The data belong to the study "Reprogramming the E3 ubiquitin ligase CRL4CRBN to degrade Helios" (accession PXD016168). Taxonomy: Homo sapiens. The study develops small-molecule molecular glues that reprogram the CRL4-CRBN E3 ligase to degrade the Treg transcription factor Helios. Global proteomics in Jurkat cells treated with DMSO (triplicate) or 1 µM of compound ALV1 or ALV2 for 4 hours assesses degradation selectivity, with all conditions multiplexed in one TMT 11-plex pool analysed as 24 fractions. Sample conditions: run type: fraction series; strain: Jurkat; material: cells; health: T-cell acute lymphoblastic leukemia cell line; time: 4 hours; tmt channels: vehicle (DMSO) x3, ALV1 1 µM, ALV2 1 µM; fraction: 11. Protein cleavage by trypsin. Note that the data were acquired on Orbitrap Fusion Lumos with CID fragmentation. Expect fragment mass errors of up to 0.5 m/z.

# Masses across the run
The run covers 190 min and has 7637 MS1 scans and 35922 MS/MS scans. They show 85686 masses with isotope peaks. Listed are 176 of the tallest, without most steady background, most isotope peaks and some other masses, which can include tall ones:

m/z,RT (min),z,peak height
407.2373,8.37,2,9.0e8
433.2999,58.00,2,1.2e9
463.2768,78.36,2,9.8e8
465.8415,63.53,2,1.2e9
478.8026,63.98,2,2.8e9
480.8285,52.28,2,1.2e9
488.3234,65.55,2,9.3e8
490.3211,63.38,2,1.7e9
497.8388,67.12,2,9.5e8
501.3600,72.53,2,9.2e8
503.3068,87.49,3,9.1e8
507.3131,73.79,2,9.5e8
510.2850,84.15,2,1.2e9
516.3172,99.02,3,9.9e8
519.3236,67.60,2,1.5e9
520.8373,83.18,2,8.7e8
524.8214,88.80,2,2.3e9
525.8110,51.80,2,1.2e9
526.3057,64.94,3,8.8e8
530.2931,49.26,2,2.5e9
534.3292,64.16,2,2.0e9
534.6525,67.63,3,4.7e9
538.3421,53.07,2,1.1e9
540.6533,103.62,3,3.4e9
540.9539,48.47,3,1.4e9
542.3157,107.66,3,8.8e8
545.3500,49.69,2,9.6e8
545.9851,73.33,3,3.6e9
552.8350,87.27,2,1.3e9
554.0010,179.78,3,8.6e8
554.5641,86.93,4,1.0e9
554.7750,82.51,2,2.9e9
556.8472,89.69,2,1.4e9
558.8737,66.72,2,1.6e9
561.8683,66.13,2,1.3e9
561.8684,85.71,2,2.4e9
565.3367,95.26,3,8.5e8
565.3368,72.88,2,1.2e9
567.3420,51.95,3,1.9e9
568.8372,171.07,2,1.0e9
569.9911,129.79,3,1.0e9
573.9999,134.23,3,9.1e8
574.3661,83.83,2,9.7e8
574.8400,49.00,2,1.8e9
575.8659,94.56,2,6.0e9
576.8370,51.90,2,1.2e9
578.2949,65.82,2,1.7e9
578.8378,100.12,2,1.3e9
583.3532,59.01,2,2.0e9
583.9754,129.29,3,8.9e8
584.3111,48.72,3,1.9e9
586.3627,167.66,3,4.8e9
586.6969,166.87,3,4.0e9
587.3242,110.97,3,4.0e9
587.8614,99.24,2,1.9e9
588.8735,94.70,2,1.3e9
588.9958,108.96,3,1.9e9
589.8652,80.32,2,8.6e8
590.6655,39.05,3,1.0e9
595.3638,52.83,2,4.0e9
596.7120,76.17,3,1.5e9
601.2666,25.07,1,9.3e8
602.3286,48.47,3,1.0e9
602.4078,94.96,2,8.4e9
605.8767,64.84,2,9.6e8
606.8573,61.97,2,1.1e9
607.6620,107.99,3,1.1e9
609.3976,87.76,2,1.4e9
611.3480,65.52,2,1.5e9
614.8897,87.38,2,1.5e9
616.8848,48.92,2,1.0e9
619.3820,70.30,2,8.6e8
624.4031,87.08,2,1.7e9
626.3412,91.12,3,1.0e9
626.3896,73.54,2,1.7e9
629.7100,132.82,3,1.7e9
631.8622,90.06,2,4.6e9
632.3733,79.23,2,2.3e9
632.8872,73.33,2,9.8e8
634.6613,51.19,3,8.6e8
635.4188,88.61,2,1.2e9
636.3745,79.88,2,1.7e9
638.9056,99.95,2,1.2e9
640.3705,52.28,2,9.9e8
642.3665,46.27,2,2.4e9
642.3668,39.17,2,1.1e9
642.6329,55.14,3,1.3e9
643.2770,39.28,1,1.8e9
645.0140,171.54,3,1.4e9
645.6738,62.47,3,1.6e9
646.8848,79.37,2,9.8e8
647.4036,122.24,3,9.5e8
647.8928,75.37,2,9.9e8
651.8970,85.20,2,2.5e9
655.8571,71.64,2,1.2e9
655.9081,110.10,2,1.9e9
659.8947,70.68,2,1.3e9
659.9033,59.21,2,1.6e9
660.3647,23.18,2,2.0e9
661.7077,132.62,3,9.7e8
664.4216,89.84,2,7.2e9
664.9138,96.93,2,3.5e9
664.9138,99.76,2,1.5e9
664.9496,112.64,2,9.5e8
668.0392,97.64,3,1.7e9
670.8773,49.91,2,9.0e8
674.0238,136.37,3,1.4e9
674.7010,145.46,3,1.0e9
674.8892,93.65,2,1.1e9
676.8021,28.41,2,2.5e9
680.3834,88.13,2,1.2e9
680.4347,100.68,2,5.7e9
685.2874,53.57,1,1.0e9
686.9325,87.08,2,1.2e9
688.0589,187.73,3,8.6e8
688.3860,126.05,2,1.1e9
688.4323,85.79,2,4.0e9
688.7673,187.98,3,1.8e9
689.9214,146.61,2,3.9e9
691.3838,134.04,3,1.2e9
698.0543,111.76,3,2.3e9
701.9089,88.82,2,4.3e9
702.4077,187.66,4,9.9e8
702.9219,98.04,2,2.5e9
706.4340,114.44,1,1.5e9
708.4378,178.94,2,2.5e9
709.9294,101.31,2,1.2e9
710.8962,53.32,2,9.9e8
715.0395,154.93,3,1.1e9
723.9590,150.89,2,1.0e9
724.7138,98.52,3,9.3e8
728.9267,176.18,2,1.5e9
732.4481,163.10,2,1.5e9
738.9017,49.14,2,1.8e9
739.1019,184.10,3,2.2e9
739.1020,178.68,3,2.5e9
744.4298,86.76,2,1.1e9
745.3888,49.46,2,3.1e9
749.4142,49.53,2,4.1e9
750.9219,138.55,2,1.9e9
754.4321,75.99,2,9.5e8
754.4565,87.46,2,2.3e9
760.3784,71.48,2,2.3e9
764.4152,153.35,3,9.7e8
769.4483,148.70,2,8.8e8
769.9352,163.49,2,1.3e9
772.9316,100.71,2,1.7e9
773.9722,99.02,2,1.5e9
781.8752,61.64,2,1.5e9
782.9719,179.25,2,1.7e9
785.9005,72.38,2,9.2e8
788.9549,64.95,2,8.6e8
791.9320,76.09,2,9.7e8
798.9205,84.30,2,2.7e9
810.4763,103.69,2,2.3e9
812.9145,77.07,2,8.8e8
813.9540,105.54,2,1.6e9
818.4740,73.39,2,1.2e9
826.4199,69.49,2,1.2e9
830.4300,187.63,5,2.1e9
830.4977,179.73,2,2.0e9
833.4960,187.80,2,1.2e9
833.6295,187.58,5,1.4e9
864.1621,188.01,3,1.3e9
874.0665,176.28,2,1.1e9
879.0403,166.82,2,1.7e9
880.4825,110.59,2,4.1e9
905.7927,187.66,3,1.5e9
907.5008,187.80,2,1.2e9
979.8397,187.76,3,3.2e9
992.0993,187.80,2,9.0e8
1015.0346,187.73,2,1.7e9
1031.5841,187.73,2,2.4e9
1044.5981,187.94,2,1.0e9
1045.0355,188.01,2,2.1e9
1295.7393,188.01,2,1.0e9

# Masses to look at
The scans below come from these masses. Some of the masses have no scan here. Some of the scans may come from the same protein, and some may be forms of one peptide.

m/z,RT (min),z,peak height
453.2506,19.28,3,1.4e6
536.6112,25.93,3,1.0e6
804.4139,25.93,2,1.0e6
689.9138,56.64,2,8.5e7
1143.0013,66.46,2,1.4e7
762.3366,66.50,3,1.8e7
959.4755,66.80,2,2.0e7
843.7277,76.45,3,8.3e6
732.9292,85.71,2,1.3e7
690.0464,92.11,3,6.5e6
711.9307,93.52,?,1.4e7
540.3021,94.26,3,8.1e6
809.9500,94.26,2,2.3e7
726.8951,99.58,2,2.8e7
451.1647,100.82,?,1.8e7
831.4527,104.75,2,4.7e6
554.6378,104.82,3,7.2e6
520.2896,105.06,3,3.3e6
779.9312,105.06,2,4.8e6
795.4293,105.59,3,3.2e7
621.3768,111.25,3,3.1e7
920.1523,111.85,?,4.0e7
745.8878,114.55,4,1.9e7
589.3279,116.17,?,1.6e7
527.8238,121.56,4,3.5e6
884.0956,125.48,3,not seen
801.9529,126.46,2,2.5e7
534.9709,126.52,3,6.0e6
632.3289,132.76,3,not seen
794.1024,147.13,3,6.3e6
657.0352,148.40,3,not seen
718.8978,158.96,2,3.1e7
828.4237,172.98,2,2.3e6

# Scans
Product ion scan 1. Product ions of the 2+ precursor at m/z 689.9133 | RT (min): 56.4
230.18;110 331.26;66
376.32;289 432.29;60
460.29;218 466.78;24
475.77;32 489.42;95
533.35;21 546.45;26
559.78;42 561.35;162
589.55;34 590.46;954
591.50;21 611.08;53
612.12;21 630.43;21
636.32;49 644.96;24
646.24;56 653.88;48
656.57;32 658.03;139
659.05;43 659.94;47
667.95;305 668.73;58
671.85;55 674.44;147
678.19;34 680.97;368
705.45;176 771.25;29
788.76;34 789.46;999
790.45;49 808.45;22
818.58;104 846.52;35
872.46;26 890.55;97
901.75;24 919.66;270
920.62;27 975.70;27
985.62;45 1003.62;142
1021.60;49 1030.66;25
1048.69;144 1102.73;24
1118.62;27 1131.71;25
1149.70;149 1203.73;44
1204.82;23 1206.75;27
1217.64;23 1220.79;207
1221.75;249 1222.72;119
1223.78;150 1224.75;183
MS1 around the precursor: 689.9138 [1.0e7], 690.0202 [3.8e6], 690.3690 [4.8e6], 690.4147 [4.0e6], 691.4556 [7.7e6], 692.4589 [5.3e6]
Candidate sequences:
1. [+229.1629]-TETIDTLK[+229.1629] (0.99)
From: Kinesin-like protein KIF15 (KIF15, Q9NS87)
Fragment annotation:
331.26  b1+
376.32  y1+
432.29  a2+
460.29  b2+
489.42  y2+
533.35  a3+
561.35  b3+
590.46  y3+
591.50  y3+ 13C
656.57  b4-H2O+
674.44  b4+
680.97  precursor-H2O++
705.45  y4+
789.46  b5+
790.45  b5+ 13C
818.58  y5+
872.46  b6-H2O+
890.55  b6+
919.66  y6+
920.62  y6+ 13C
975.70  a7+
985.62  b7-H2O+
1003.62  b7+
1030.66  y7-H2O+
1048.69  y7+

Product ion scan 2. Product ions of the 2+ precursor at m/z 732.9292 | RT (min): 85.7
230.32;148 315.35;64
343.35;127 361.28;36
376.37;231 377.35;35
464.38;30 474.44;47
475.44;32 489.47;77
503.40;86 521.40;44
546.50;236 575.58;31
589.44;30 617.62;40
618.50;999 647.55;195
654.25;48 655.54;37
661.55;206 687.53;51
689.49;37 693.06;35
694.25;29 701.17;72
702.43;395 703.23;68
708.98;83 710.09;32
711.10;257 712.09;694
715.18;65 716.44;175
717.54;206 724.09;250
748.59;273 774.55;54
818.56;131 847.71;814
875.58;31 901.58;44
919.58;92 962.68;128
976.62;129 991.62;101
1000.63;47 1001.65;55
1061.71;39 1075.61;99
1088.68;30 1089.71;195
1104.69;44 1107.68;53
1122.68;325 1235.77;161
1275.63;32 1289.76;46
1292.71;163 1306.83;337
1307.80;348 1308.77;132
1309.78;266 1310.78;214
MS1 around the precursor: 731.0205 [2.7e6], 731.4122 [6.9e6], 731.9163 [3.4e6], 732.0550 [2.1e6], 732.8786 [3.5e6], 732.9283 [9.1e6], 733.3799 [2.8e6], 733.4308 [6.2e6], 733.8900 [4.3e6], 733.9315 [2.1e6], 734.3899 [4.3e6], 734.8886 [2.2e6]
Candidate sequences:
1. [+229.1629]-LC[+57.0215]DVTTGLK[+229.1629] (0.99)
From: Cilia- and flagella-associated protein 97 (CFAP97, Q9P2B7)
Fragment annotation:
315.35  a1+
343.35  b1+
376.37  y1+
377.35  y1+ 13C
489.47  y2+
503.40  b2+
546.50  y3+
618.50  b3+
647.55  y4+
689.49  a4+
717.54  b4+
724.09  precursor-H2O++
748.59  y5+
818.56  b5+
847.71  y6+
901.58  b6-H2O+
919.58  b6+
962.68  y7+
976.62  b7+
1061.71  a8+
1089.71  b8+
1104.69  y8-H2O+
1122.68  y8+

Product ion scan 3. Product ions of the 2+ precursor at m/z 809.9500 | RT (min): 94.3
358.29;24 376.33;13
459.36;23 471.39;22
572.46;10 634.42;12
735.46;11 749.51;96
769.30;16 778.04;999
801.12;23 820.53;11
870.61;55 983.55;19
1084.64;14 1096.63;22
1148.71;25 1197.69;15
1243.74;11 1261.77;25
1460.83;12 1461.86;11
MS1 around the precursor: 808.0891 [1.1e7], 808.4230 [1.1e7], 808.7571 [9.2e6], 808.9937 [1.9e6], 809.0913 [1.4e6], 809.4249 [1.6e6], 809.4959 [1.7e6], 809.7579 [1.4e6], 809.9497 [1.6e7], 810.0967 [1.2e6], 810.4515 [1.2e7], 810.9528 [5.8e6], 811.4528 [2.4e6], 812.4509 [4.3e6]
Candidate sequences:
1. [+229.1629]-QIYDAYIM[+15.9949]K[+229.1629] (0.99)
From: G protein-coupled receptor kinase 3 (GRK3, P35626)
Fragment annotation:
358.29  b1+
376.33  y1+
471.39  b2+
634.42  b3+
749.51  b4+
801.12  precursor-H2O++
820.53  b5+
870.61  y5+
983.55  b6+
1096.63  b7+
1148.71  y7+
1261.77  y8+

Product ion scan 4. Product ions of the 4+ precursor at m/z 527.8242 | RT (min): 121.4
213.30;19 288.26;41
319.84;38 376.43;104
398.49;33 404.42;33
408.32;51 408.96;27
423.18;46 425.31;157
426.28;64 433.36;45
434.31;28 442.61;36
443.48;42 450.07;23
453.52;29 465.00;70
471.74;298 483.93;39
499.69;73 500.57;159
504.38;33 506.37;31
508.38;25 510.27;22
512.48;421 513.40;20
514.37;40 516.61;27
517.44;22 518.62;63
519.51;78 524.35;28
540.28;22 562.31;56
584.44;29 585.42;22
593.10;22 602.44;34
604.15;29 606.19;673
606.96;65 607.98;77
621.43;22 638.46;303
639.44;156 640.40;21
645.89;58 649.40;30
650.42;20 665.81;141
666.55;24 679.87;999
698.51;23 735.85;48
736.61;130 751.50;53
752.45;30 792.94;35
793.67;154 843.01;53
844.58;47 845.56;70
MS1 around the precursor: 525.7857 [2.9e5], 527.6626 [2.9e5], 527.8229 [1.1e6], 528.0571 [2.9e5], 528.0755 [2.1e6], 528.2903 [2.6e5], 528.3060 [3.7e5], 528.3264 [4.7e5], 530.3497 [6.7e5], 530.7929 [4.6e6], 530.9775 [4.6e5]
Candidate sequences:
1. [+229.1629]-K[+229.1629]VEIAGPGFINVHLR (0.99)
From: Arginine--tRNA ligase, cytoplasmic (RARS1, P54136)
Fragment annotation:
288.26  y2+
376.43  y6++
425.31  y3+
426.28  y3+ 13C
500.57  b5++
524.35  y4+
606.19  b8++
638.46  y5+
639.44  y5+ 13C
679.87  b9++
751.50  y6+
752.45  y6+ 13C

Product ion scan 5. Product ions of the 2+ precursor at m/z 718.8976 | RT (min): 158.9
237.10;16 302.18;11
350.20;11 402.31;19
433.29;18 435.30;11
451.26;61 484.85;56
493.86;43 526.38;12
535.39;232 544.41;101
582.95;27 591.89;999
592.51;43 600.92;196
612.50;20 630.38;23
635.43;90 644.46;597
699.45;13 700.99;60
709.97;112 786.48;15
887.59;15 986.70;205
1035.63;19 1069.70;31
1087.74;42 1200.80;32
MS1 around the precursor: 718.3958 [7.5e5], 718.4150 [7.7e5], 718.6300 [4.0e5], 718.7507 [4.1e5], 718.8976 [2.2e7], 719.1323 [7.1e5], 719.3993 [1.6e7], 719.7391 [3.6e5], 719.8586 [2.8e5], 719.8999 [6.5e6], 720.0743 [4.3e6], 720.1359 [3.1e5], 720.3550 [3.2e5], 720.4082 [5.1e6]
Candidate sequences:
1. [+229.1629]-ATPLSSTVTLSM (0.99)
From: Proliferating cell nuclear antigen (PCNA, P12004)
Fragment annotation:
237.10  y2+
350.20  y3+
402.31  b2+
433.29  y4-H2O+
451.26  y4+
612.50  b4+
709.97  precursor-H2O++
786.48  b6+
887.59  b7+
986.70  b8+
1069.70  b9-H2O+
1087.74  b9+
1200.80  b10+

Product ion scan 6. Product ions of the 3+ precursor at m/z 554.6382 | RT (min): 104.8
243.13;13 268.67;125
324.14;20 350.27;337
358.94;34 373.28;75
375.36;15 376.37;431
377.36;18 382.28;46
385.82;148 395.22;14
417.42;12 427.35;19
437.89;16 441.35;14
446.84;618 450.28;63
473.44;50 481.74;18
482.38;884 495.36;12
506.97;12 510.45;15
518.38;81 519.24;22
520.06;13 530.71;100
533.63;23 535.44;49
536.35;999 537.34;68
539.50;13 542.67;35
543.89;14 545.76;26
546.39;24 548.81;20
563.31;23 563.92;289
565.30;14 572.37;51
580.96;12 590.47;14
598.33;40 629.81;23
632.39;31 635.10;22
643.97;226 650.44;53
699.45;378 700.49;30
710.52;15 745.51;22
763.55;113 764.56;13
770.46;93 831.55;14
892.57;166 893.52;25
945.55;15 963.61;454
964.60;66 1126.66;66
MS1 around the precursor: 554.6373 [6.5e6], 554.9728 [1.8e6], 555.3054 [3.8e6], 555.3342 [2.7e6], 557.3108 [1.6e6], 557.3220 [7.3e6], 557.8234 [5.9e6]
Candidate sequences:
1. [+229.1629]-VYASLEAYC[+57.0215]K[+229.1629] (0.99)
From: Retinoic acid receptor RXR-alpha (RXRA, P19793)
Fragment annotation:
268.67  y2++
350.27  y3++
373.28  b5-H2O++
376.37  y1+
377.36  y1+ 13C
382.28  b5++
385.82  y4++
446.84  b6++
450.28  y5++
473.44  b7-H2O++
482.38  b7++
518.38  y2-H2O+
519.24  y2-H2O+ 13C
535.44  a3+
536.35  y2+
537.34  y2+ 13C
563.31  b3+
563.92  b8++
632.39  b4-H2O+
643.97  b9++
650.44  b4+
699.45  y3+
700.49  y3+ 13C
745.51  b5-H2O+
763.55  b5+
764.56  b5+ 13C
770.46  y4+
892.57  b6+
893.52  b6+ 13C
963.61  b7+
964.60  b7+ 13C
1126.66  b8+

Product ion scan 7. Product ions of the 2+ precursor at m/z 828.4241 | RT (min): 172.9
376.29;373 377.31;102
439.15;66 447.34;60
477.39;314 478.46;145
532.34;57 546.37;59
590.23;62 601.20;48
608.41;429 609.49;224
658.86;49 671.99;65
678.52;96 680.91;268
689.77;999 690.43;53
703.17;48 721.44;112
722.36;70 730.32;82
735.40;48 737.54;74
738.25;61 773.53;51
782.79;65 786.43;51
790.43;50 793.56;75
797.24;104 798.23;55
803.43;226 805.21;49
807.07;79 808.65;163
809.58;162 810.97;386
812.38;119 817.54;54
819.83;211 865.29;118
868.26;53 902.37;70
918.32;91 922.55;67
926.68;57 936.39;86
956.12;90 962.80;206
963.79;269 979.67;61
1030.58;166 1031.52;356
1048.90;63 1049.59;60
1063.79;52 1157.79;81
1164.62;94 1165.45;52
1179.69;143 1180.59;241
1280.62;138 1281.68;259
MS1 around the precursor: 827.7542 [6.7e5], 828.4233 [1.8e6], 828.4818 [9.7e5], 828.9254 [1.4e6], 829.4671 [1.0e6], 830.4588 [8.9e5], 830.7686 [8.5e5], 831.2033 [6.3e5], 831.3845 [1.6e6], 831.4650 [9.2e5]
Candidate sequences: unidentified

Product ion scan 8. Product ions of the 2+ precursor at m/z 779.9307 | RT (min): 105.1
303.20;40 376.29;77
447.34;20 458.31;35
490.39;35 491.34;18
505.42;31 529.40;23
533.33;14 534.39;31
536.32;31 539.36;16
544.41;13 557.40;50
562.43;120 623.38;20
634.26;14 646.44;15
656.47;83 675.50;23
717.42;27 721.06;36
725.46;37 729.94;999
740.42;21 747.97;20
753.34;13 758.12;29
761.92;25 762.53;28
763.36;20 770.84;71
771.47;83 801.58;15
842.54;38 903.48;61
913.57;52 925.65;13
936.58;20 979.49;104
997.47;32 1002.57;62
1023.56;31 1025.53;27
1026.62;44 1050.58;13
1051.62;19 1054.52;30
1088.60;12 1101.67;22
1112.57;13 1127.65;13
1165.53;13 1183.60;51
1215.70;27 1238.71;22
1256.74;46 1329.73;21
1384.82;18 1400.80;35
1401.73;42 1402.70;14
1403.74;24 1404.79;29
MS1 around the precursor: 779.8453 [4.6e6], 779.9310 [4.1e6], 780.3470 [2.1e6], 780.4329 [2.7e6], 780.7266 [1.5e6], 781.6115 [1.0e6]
Candidate sequences:
1. [+229.1629]-NNVVWALTEQR (0.99)
From: Tectonin beta-propeller repeat-containing protein 2 (TECPR2, O15040)
Fragment annotation:
303.20  y2+
458.31  b2+
529.40  a3+
533.33  y4+
539.36  b3-H2O+
557.40  b3+
656.47  b4+
717.42  y6+
842.54  b5+
903.48  y7+
913.57  b6+
1002.57  y8+
1026.62  b7+
1101.67  y9+
1127.65  b8+
1215.70  y10+
1238.71  b9-H2O+
1256.74  b9+
1384.82  b10+

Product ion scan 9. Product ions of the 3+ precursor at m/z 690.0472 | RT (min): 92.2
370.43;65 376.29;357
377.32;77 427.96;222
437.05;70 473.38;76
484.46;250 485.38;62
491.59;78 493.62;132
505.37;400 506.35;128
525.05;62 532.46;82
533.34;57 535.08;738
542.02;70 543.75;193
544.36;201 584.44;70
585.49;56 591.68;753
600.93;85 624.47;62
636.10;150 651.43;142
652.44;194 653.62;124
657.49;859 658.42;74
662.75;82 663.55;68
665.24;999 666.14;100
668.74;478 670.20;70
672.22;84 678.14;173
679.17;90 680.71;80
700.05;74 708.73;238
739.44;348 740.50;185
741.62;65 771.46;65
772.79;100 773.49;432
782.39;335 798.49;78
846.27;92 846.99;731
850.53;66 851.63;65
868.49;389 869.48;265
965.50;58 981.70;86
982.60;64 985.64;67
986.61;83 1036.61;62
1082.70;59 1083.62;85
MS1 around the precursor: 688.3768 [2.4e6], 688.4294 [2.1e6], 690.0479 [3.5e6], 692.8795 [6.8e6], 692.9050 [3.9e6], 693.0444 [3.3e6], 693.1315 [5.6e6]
Candidate sequences:
1. [+229.1629]-SHAVFTITIESM[+15.9949]EK[+229.1629] at M+1 (0.99)
From: Kinesin-like protein KIF15 (KIF15, Q9NS87)
Fragment annotation:
370.43  y4++
376.29  y1+
377.32  y1+ 13C
484.46  b7-H2O++
493.62  b7++
505.37  y2+
506.35  y2+ 13C
535.08  b8-H2O++
542.02  y7++
543.75  b8++
624.47  b4+
652.44  y3+
665.24  b10++
708.73  b11++
739.44  y4+
740.50  y4+ 13C
771.46  b5+
782.39  b12++
798.49  y12-H2O++
850.53  y5-H2O+
868.49  y5+
869.48  y5+ 13C
981.70  y6+
982.60  y6+ 13C
985.64  b7+
1082.70  y7+

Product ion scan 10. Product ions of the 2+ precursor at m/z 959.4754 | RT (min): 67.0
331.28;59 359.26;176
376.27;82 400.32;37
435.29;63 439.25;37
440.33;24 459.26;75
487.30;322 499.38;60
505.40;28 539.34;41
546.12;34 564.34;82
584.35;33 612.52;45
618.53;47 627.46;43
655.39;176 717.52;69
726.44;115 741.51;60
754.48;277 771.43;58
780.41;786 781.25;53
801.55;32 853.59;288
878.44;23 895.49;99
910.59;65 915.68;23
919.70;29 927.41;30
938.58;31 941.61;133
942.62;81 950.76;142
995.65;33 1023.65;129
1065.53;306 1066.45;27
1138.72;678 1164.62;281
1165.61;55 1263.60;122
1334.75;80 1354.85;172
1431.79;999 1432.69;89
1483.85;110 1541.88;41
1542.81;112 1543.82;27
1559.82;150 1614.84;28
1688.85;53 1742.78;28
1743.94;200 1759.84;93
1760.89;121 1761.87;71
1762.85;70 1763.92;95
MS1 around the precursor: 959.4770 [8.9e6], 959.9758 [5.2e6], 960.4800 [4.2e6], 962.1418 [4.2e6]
Candidate sequences:
1. [+229.1629]-EQPAVVGLDSEEMER (0.99)
From: mRNA-decapping enzyme 1A (DCP1A, Q9NPI6)
Fragment annotation:
331.28  a1+
359.26  b1+
435.29  y3+
439.25  y7-H2O++
459.26  a2+
487.30  b2+
564.34  y4+
584.35  b3+
627.46  a4+
655.39  b4+
726.44  a5+
754.48  b5+
771.43  y14-H2O++
780.41  y6+
781.25  y6+ 13C
853.59  b6+
878.44  y7-NH3+
895.49  y7+
910.59  b7+
950.76  precursor-H2O++
995.65  a8+
1023.65  b8+
1065.53  y9+
1066.45  y9+ 13C
1138.72  b9+
1164.62  y10+
1165.61  y10+ 13C
1263.60  y11+
1334.75  y12+
1354.85  b11+
1431.79  y13+
1432.69  y13+ 13C
1483.85  b12+
1541.88  y14-H2O+
1542.81  y14-NH3+
1543.82  y14-NH3+ 13C
1559.82  y14+
1614.84  b13+
1743.94  b14+

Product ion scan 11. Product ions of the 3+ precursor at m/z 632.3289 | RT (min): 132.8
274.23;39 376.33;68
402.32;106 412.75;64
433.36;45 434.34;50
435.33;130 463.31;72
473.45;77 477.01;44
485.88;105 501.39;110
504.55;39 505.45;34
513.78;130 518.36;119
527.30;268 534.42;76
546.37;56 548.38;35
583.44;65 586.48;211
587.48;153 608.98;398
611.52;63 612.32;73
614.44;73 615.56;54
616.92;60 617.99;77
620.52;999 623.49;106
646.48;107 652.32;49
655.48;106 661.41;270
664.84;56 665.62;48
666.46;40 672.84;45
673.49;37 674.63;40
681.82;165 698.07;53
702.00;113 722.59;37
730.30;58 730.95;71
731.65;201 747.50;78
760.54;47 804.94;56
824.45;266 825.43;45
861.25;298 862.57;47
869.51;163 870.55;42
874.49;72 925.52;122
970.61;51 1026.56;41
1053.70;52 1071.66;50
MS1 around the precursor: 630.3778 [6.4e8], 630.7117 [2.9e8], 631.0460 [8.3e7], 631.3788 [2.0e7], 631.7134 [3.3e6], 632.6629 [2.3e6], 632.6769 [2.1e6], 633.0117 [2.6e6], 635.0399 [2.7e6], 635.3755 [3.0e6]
Candidate sequences:
1. [+229.1629]-NLEPWTTYC[+57.0215]VQVR (0.99)
From: Interleukin-10 receptor subunit beta (IL10RB, Q08334)
Fragment annotation:
274.23  y2+
402.32  y3+
412.75  y6++
435.33  b5++
463.31  y7++
485.88  b6++
501.39  y4+
513.78  y8++
527.30  b7-H2O++
586.48  b3+
608.98  b8-H2O++
617.99  b8++
646.48  y10-H2O++
655.48  y10++ or a4+
661.41  y5+
747.50  b10++
824.45  y6+
825.43  y6+ 13C
861.25  b12++
869.51  b5+
870.55  b5+ 13C
925.52  y7+
970.61  b6+
1026.56  y8+
1071.66  b7+

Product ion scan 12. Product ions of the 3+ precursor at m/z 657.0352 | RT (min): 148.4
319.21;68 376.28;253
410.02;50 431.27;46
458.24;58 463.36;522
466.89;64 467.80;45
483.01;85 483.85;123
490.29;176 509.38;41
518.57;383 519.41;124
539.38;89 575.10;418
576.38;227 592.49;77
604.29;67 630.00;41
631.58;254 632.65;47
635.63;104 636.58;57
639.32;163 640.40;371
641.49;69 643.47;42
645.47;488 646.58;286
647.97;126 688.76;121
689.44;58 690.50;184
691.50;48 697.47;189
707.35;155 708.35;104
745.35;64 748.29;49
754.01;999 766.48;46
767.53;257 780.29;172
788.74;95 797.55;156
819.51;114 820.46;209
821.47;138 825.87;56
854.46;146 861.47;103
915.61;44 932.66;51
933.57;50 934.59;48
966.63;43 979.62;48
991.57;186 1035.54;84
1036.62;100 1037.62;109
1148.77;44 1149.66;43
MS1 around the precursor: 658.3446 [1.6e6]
Candidate sequences:
1. [+229.1629]-GGIFSQFANQNLSK[+229.1629] (0.99)
From: Zinc finger protein 136 (ZNF136, P52737)
Fragment annotation:
376.28  y1+
463.36  y2+
466.89  y6++
483.85  b7++
576.38  y3+ or b9++
604.29  b4+
631.58  b10-H2O++ or y9-NH3++
690.50  y4+
697.47  b11++
754.01  b12++
797.55  b13++
819.51  b6+
915.61  y6-NH3+
932.66  y6+
966.63  b7+
1037.62  b8+

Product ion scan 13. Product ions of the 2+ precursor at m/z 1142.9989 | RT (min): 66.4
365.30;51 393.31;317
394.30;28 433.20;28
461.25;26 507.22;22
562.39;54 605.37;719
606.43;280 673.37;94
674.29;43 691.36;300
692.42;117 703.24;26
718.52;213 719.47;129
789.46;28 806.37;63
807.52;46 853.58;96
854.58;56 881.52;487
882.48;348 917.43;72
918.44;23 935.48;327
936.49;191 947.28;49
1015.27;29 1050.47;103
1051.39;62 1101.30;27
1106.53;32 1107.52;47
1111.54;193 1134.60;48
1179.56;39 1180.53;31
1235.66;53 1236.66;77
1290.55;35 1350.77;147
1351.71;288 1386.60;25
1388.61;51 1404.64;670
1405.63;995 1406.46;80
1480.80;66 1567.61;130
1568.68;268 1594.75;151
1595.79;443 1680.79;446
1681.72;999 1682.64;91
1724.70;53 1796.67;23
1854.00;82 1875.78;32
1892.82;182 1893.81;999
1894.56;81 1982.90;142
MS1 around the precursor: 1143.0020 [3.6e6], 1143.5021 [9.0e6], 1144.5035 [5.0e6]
Candidate sequences:
1. [+229.1629]-YPDLYPQEDEDEEEER (0.99)
From: Mitochondrial intermembrane space import and assembly protein 40 (CHCHD4, Q8N4Q1)
Fragment annotation:
365.30  a1+
393.31  b1+
394.30  b1+ 13C
433.20  y3+
562.39  y4+
605.37  b3+
606.43  b3+ 13C
673.37  y5-H2O+
691.36  y5+
692.42  y5+ 13C
718.52  b4+
719.47  b4+ 13C
789.46  y6-NH3+
806.37  y6+
853.58  a5+
881.52  b5+
882.48  b5+ 13C
917.43  y7-H2O+
935.48  y7+
936.49  y7+ 13C
1050.47  y8+
1051.39  y8+ 13C
1106.53  b7+
1179.56  y9+
1180.53  y9+ 13C
1235.66  b8+
1290.55  y10-NH3+
1350.77  b9+
1386.60  y11-H2O+
1404.64  y11+
1567.61  y12+
1594.75  b11+
1680.79  y13+
1875.78  y15-NH3+
1892.82  y15+

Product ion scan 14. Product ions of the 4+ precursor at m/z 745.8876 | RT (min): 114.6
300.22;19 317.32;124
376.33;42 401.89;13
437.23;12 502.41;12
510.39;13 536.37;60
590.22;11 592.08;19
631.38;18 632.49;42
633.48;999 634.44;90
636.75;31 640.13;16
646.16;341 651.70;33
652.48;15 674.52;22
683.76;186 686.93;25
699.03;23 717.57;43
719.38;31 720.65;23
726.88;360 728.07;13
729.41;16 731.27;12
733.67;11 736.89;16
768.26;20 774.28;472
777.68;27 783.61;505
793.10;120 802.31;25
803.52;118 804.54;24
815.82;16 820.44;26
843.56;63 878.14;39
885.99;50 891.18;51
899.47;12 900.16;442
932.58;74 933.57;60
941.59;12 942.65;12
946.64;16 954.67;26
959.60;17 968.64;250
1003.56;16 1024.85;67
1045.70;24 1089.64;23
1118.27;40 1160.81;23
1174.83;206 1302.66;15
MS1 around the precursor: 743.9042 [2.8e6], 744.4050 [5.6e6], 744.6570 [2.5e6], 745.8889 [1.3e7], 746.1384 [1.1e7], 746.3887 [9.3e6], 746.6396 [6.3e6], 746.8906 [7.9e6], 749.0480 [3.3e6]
Candidate sequences:
1. [+229.1629]-DMNETLPGERPDTIHLEGLPC[+57.0215]K[+229.1629] (0.99)
From: A-kinase anchor protein 17A (AKAP17A, Q02040)
Fragment annotation:
317.32  a1+ or y3++
376.33  y1+
536.37  y2+
633.48  y3+
634.44  y3+ 13C
646.16  b15+++
683.76  y16+++ or b16+++
686.93  b10++
699.03  y10++
719.38  b4+
783.61  b19+++
793.10  b12++
803.52  y5+
804.54  y5+ 13C
820.44  b5+
843.56  b13++
891.18  b14-H2O++
900.16  b14++
932.58  y6+
968.64  b15++
1045.70  y7+
1089.64  b17++
1118.27  b18++
1174.83  b19++

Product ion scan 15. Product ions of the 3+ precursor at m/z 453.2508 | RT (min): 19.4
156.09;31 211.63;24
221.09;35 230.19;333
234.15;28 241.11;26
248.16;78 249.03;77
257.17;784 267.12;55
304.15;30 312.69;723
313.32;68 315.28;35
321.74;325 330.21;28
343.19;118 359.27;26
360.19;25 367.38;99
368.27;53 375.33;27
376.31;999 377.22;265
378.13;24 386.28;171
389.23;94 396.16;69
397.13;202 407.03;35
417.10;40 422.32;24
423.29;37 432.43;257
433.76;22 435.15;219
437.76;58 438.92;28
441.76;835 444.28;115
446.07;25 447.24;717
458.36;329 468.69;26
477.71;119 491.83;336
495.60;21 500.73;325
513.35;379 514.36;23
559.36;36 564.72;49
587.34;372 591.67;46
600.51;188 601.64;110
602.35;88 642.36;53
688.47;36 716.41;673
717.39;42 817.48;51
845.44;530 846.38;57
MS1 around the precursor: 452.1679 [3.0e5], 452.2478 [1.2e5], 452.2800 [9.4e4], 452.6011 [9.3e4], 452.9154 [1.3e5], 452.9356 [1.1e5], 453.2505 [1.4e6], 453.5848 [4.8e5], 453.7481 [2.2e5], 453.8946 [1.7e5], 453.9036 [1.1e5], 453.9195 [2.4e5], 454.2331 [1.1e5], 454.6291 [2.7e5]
Candidate sequences:
1. [+229.1629]-LDEEEHK[+229.1629] (0.99)
From: Kinesin-like protein KIF15 (KIF15, Q9NS87)
Fragment annotation:
315.28  a1+
321.74  y3++
343.19  b1+
376.31  y1+
377.22  y1+ 13C
386.28  y4++
423.29  b5++
447.24  precursor-H2O+++
458.36  b2+
491.83  b6++
513.35  y2+
514.36  y2+ 13C
559.36  a3+
587.34  b3+
642.36  y3+
716.41  b4+
717.39  b4+ 13C
845.44  b5+
846.38  b5+ 13C

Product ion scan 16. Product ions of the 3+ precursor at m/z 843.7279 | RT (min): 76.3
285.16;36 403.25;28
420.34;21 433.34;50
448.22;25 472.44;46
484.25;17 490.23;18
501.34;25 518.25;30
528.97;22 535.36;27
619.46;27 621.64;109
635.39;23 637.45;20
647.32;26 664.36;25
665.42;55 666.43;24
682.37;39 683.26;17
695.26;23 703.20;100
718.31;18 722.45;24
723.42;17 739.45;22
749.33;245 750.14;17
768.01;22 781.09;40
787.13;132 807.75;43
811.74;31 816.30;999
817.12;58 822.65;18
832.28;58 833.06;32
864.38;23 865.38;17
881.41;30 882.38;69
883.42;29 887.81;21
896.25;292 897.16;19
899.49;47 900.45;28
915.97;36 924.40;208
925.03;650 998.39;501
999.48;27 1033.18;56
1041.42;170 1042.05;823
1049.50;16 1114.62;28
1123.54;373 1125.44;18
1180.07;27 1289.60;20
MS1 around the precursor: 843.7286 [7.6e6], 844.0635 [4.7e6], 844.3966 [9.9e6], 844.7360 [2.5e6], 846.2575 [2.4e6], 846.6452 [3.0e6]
Candidate sequences:
1. GNLYSFGC[+57.0215]PEYGQLGHNSDGK[+229.1629] (0.99)
From: Protein RCC2 (RCC2, Q9P258)
Fragment annotation:
285.16  b3+
433.34  y2+
448.22  b4+
472.44  y7++
518.25  b5-NH3+
528.97  y8++
535.36  b5+
621.64  y10++
635.39  y4+
682.37  b6+
683.26  b6+ 13C
703.20  y11++
739.45  b7+
749.33  y5+ or y18+++
787.13  y19+++
816.30  y13++
881.41  b8-H2O+
896.25  y14++
899.49  b8+
900.45  b8+ 13C
924.40  y15++
998.39  y16++
1041.42  y17++
1125.44  b10+

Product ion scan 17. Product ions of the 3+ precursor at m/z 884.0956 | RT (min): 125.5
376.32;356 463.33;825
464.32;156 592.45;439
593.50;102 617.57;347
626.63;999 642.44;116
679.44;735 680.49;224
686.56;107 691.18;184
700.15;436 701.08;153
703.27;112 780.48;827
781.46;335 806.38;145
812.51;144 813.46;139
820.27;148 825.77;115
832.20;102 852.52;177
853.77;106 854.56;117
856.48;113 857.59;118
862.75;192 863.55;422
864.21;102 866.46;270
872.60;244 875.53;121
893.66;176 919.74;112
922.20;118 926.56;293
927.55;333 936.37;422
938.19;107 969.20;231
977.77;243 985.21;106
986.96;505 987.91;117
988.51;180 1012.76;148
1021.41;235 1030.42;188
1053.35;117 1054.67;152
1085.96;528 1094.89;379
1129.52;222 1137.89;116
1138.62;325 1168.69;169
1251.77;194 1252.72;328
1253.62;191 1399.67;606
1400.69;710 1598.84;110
Candidate sequences:
1. TDVC[+57.0215]TVHLPNDFPTC[+57.0215]LTSESK[+229.1629] (0.99)
From: Protein SCAF11 (SCAF11, Q99590)
Fragment annotation:
376.32  y1+
463.33  y2+
464.32  y2+ 13C
592.45  y3+
593.50  y3+ 13C
626.63  b11++ or y9++
679.44  y4+
680.49  y4+ 13C
700.15  y10++
780.48  y5+
781.46  y5+ 13C
875.53  y6-H2O+
893.66  y6+
919.74  y14++
926.56  b8+
936.37  b16++
1030.42  b18++
1094.89  b19++
1251.77  y9+
1252.72  b11+
1253.62  b11+ 13C
1399.67  b12+

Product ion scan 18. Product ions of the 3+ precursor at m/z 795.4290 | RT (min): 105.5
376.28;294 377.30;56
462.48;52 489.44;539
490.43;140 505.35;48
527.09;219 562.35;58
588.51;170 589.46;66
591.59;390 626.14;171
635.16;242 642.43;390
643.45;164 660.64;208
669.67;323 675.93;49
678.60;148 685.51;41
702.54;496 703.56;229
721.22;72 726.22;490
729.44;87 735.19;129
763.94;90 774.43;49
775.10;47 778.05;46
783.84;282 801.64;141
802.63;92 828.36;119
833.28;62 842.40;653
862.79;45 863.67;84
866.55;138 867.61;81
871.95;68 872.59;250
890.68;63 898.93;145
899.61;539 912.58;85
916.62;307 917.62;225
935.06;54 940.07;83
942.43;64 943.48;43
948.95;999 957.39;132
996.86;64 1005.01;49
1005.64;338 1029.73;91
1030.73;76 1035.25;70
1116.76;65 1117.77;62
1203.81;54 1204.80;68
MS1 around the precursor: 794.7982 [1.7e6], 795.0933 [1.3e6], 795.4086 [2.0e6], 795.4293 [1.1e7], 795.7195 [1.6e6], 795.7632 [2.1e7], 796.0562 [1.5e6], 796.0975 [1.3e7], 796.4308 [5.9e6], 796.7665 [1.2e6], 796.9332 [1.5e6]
Candidate sequences:
1. [+229.1629]-SPLDSHGEESSLDVNVLK[+229.1629] (0.99)
From: GRIP and coiled-coil domain-containing protein 1 (GCC1, Q96CN9)
Fragment annotation:
376.28  y1+
377.30  y1+ 13C
462.48  b7++
489.44  y2+
490.43  y2+ 13C
527.09  b8++
588.51  y3+
589.46  y3+ 13C
591.59  b9++
626.14  b10-H2O++
635.16  b10++
642.43  b4+
643.45  b4+ 13C
669.67  b11-H2O++
678.60  b11++
685.51  y4-NH3+
702.54  y4+
703.56  y4+ 13C
729.44  b5+
735.19  b12++
801.64  y5+
802.63  y5+ 13C
828.36  y13++
842.40  b14++
866.55  b6+
867.61  b6+ 13C
871.95  y14++
898.93  b15++
916.62  y6+
917.62  y6+ 13C
948.95  b16++
1005.01  b17++
1029.73  y7+
1030.73  y7+ 13C
1116.76  y8+
1203.81  y9+

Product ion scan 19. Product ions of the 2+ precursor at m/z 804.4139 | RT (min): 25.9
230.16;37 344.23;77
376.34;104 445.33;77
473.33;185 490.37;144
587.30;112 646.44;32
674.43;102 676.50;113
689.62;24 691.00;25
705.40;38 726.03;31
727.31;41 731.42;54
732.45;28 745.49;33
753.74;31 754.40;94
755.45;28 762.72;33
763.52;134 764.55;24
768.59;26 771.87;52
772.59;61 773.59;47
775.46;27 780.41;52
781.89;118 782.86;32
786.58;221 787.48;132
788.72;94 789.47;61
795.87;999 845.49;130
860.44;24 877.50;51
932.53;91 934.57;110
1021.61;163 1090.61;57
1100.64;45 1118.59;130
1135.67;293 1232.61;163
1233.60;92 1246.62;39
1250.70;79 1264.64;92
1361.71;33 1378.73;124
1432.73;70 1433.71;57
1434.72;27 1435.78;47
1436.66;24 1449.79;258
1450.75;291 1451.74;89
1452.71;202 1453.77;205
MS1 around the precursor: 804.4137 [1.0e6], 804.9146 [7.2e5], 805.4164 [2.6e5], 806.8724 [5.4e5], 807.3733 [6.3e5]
Candidate sequences:
1. [+229.1629]-NENSGNSWNK[+229.1629] (0.99)
From: Protein SCAF11 (SCAF11, Q99590)
Fragment annotation:
344.23  b1+
376.34  y1+
445.33  a2+
473.33  b2+
490.37  y2+
587.30  b3+
646.44  a4+
674.43  b4+
676.50  y3+
731.42  b5+
732.45  b5+ 13C
745.49  y4-H2O+
763.52  y4+
764.55  y4+ 13C
795.87  precursor-H2O++
845.49  b6+
860.44  y5-NH3+
877.50  y5+
932.53  b7+
934.57  y6+
1021.61  y7+
1090.61  a8+
1100.64  b8-H2O+
1118.59  b8+
1135.67  y8+
1232.61  b9+
1233.60  b9+ 13C
1246.62  y9-H2O+
1264.64  y9+

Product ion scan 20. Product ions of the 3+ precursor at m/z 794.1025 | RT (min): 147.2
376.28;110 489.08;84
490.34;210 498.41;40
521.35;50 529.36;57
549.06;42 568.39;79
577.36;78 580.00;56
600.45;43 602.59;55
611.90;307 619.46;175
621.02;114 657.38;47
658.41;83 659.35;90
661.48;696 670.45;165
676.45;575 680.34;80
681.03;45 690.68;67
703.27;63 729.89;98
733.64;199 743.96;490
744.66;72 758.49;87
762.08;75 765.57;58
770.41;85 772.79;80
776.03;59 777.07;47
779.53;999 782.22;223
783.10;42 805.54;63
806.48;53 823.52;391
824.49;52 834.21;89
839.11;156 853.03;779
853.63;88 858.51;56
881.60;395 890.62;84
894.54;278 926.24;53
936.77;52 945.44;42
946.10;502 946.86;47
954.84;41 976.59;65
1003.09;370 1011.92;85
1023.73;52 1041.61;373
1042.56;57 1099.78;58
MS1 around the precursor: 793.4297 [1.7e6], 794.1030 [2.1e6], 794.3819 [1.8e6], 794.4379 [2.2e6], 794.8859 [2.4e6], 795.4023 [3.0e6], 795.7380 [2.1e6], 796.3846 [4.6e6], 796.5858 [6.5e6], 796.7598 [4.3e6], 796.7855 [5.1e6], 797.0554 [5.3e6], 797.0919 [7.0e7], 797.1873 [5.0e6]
Candidate sequences:
1. [+229.1629]-HTLALTETGSVFAFGENK[+229.1629] (0.99)
From: Protein RCC2 (RCC2, Q9P258)
Fragment annotation:
376.28  y1+
490.34  y2+
498.41  b7++
521.35  y7++
577.36  b9++
611.90  b10-H2O++
619.46  y3+
621.02  b10++
658.41  y4-H2O+
659.35  y4-NH3+
661.48  b11-H2O++
670.45  b11++
676.45  y4+
743.96  b12++
765.57  b5+
770.41  b13-H2O++
779.53  b13++
805.54  y5-H2O+
823.52  y5+
824.49  y5+ 13C
853.03  b14++
881.60  b15++
894.54  y6+
946.10  b16++
1003.09  b17++
1041.61  y7+
1042.56  y7+ 13C

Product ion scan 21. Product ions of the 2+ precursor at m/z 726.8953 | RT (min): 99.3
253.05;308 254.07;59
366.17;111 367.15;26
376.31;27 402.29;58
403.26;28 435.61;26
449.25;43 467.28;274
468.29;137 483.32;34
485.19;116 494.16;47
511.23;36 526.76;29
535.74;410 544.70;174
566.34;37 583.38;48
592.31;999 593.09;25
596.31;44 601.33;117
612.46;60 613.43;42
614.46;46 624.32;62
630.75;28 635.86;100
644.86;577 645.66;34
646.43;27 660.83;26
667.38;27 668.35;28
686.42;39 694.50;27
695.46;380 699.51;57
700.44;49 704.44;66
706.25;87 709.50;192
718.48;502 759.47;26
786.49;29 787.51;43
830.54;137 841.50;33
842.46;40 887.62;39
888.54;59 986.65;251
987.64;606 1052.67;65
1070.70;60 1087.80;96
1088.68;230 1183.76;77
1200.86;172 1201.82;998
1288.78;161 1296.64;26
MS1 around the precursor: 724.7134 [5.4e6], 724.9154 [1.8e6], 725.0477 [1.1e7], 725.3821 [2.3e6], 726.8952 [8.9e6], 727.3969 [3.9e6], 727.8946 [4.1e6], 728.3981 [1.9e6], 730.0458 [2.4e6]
Compared with scan 5, this peptide measures about 16.00 Da heavier. Recurring here: that scan's b2+, b4+, b6+, b7+, b8+, b9+ and b10+. Moved by the same mass: that scan's y2+ to 253.05, y3+ to 366.17, y4+ to 467.28.
Candidate sequences:
1. [+229.1629]-ATPLSSTVTLSM[+15.9949] (0.99)
From: Proliferating cell nuclear antigen (PCNA, P12004)
Fragment annotation:
253.05  y2+
366.17  y3+
367.15  y3+ 13C
402.29  b2+
449.25  y4-H2O+
467.28  y4+
566.34  y5+
612.46  b4+
667.38  y6+
699.51  b5+
786.49  b6+
841.50  y8+
887.62  b7+
986.65  b8+
1087.80  b9+
1200.86  b10+

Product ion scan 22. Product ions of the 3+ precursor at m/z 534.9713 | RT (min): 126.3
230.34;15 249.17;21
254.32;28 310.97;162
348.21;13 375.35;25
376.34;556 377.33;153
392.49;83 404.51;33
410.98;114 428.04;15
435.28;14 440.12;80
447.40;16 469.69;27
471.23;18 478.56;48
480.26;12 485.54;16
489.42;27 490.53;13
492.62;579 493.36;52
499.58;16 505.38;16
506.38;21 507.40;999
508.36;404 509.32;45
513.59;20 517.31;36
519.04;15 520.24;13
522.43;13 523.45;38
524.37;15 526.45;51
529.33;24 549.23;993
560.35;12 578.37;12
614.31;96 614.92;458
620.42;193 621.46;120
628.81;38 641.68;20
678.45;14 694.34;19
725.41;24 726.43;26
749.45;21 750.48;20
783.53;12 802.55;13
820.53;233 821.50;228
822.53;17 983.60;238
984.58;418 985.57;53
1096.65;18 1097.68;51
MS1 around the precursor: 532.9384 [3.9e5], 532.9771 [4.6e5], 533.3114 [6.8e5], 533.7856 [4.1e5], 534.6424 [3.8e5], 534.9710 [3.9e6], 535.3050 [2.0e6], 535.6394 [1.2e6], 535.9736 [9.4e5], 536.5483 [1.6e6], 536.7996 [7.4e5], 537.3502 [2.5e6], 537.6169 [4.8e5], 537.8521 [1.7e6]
Compared with scan 3, the neutral mass is about 15.99 Da lighter. Shared peaks include scan 3's b4+, b5+, b6+, b7+ and y1+.
Candidate sequences:
1. [+229.1629]-QIYDAYIMK[+229.1629] (0.99)
From: G protein-coupled receptor kinase 3 (GRK3, P35626)
Fragment annotation:
254.32  y2++
310.97  y3++
375.35  b4++
376.34  y1+
377.33  y1+ 13C
392.49  y4++
410.98  b5++
489.42  y2-H2O+
492.62  b6++
507.40  y2+
508.36  y2+ 13C
549.23  b7++
614.31  b8++ or y8-H2O++
620.42  y3+
749.45  b4+
783.53  y4+
820.53  b5+
983.60  b6+
1096.65  b7+

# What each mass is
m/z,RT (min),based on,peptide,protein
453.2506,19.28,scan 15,[+229.1629]-LDEEEHK[+229.1629],KIF15
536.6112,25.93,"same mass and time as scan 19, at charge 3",[+229.1629]-NENSGNSWNK[+229.1629],SCAF11
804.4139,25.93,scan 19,[+229.1629]-NENSGNSWNK[+229.1629],SCAF11
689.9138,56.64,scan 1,[+229.1629]-TETIDTLK[+229.1629],KIF15
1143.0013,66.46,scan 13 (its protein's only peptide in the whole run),[+229.1629]-YPDLYPQEDEDEEEER,CHCHD4 (rests on one peptide)
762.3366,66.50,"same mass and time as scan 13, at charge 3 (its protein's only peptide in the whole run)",[+229.1629]-YPDLYPQEDEDEEEER,CHCHD4 (rests on one peptide)
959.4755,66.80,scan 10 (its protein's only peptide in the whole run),[+229.1629]-EQPAVVGLDSEEMER,DCP1A (rests on one peptide)
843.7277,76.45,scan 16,GNLYSFGC[+57.0215]PEYGQLGHNSDGK[+229.1629],RCC2
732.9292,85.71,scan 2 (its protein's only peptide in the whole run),[+229.1629]-LC[+57.0215]DVTTGLK[+229.1629],CFAP97 (rests on one peptide)
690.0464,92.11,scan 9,[+229.1629]-SHAVFTITIESM[+15.9949]EK[+229.1629] at M+1,KIF15
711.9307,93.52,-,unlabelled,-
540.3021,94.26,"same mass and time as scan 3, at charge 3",[+229.1629]-QIYDAYIM[+15.9949]K[+229.1629],GRK3
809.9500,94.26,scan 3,[+229.1629]-QIYDAYIM[+15.9949]K[+229.1629],GRK3
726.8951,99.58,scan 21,[+229.1629]-ATPLSSTVTLSM[+15.9949],PCNA
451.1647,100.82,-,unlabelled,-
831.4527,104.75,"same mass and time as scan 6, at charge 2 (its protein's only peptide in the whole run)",[+229.1629]-VYASLEAYC[+57.0215]K[+229.1629],RXRA (rests on one peptide)
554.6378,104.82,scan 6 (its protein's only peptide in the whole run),[+229.1629]-VYASLEAYC[+57.0215]K[+229.1629],RXRA (rests on one peptide)
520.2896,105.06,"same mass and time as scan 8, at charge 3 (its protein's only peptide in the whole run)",[+229.1629]-NNVVWALTEQR,TECPR2 (rests on one peptide)
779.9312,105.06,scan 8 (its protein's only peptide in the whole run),[+229.1629]-NNVVWALTEQR,TECPR2 (rests on one peptide)
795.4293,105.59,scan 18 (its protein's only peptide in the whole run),[+229.1629]-SPLDSHGEESSLDVNVLK[+229.1629],GCC1 (rests on one peptide)
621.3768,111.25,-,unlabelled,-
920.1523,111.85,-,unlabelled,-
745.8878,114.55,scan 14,[+229.1629]-DMNETLPGERPDTIHLEGLPC[+57.0215]K[+229.1629],AKAP17A
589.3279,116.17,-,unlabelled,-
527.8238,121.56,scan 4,[+229.1629]-K[+229.1629]VEIAGPGFINVHLR,RARS1
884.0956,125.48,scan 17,TDVC[+57.0215]TVHLPNDFPTC[+57.0215]LTSESK[+229.1629],SCAF11
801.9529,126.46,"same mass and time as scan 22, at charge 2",[+229.1629]-QIYDAYIMK[+229.1629],GRK3
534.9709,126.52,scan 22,[+229.1629]-QIYDAYIMK[+229.1629],GRK3
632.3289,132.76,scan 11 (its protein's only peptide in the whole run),[+229.1629]-NLEPWTTYC[+57.0215]VQVR,IL10RB (rests on one peptide)
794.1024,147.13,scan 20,[+229.1629]-HTLALTETGSVFAFGENK[+229.1629],RCC2
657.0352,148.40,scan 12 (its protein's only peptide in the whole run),[+229.1629]-GGIFSQFANQNLSK[+229.1629],ZNF136 (rests on one peptide)
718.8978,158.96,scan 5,[+229.1629]-ATPLSSTVTLSM,PCNA
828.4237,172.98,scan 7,unlabelled,-

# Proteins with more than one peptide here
- Scans 1, 9 and 15: 3 peptides of Kinesin-like protein KIF15 (KIF15, Q9NS87). These scans cover residues 236-249, 733-739 and 1002-1009 of its 1388 residues.
- Scans 16 and 20: 2 peptides of Protein RCC2 (RCC2, Q9P258). These scans cover residues 213-230 and 273-293 of its 522 residues.
- Scans 17 and 19: 2 peptides of Protein SCAF11 (SCAF11, Q99590). These scans cover residues 539-559 and 1052-1061 of its 1463 residues.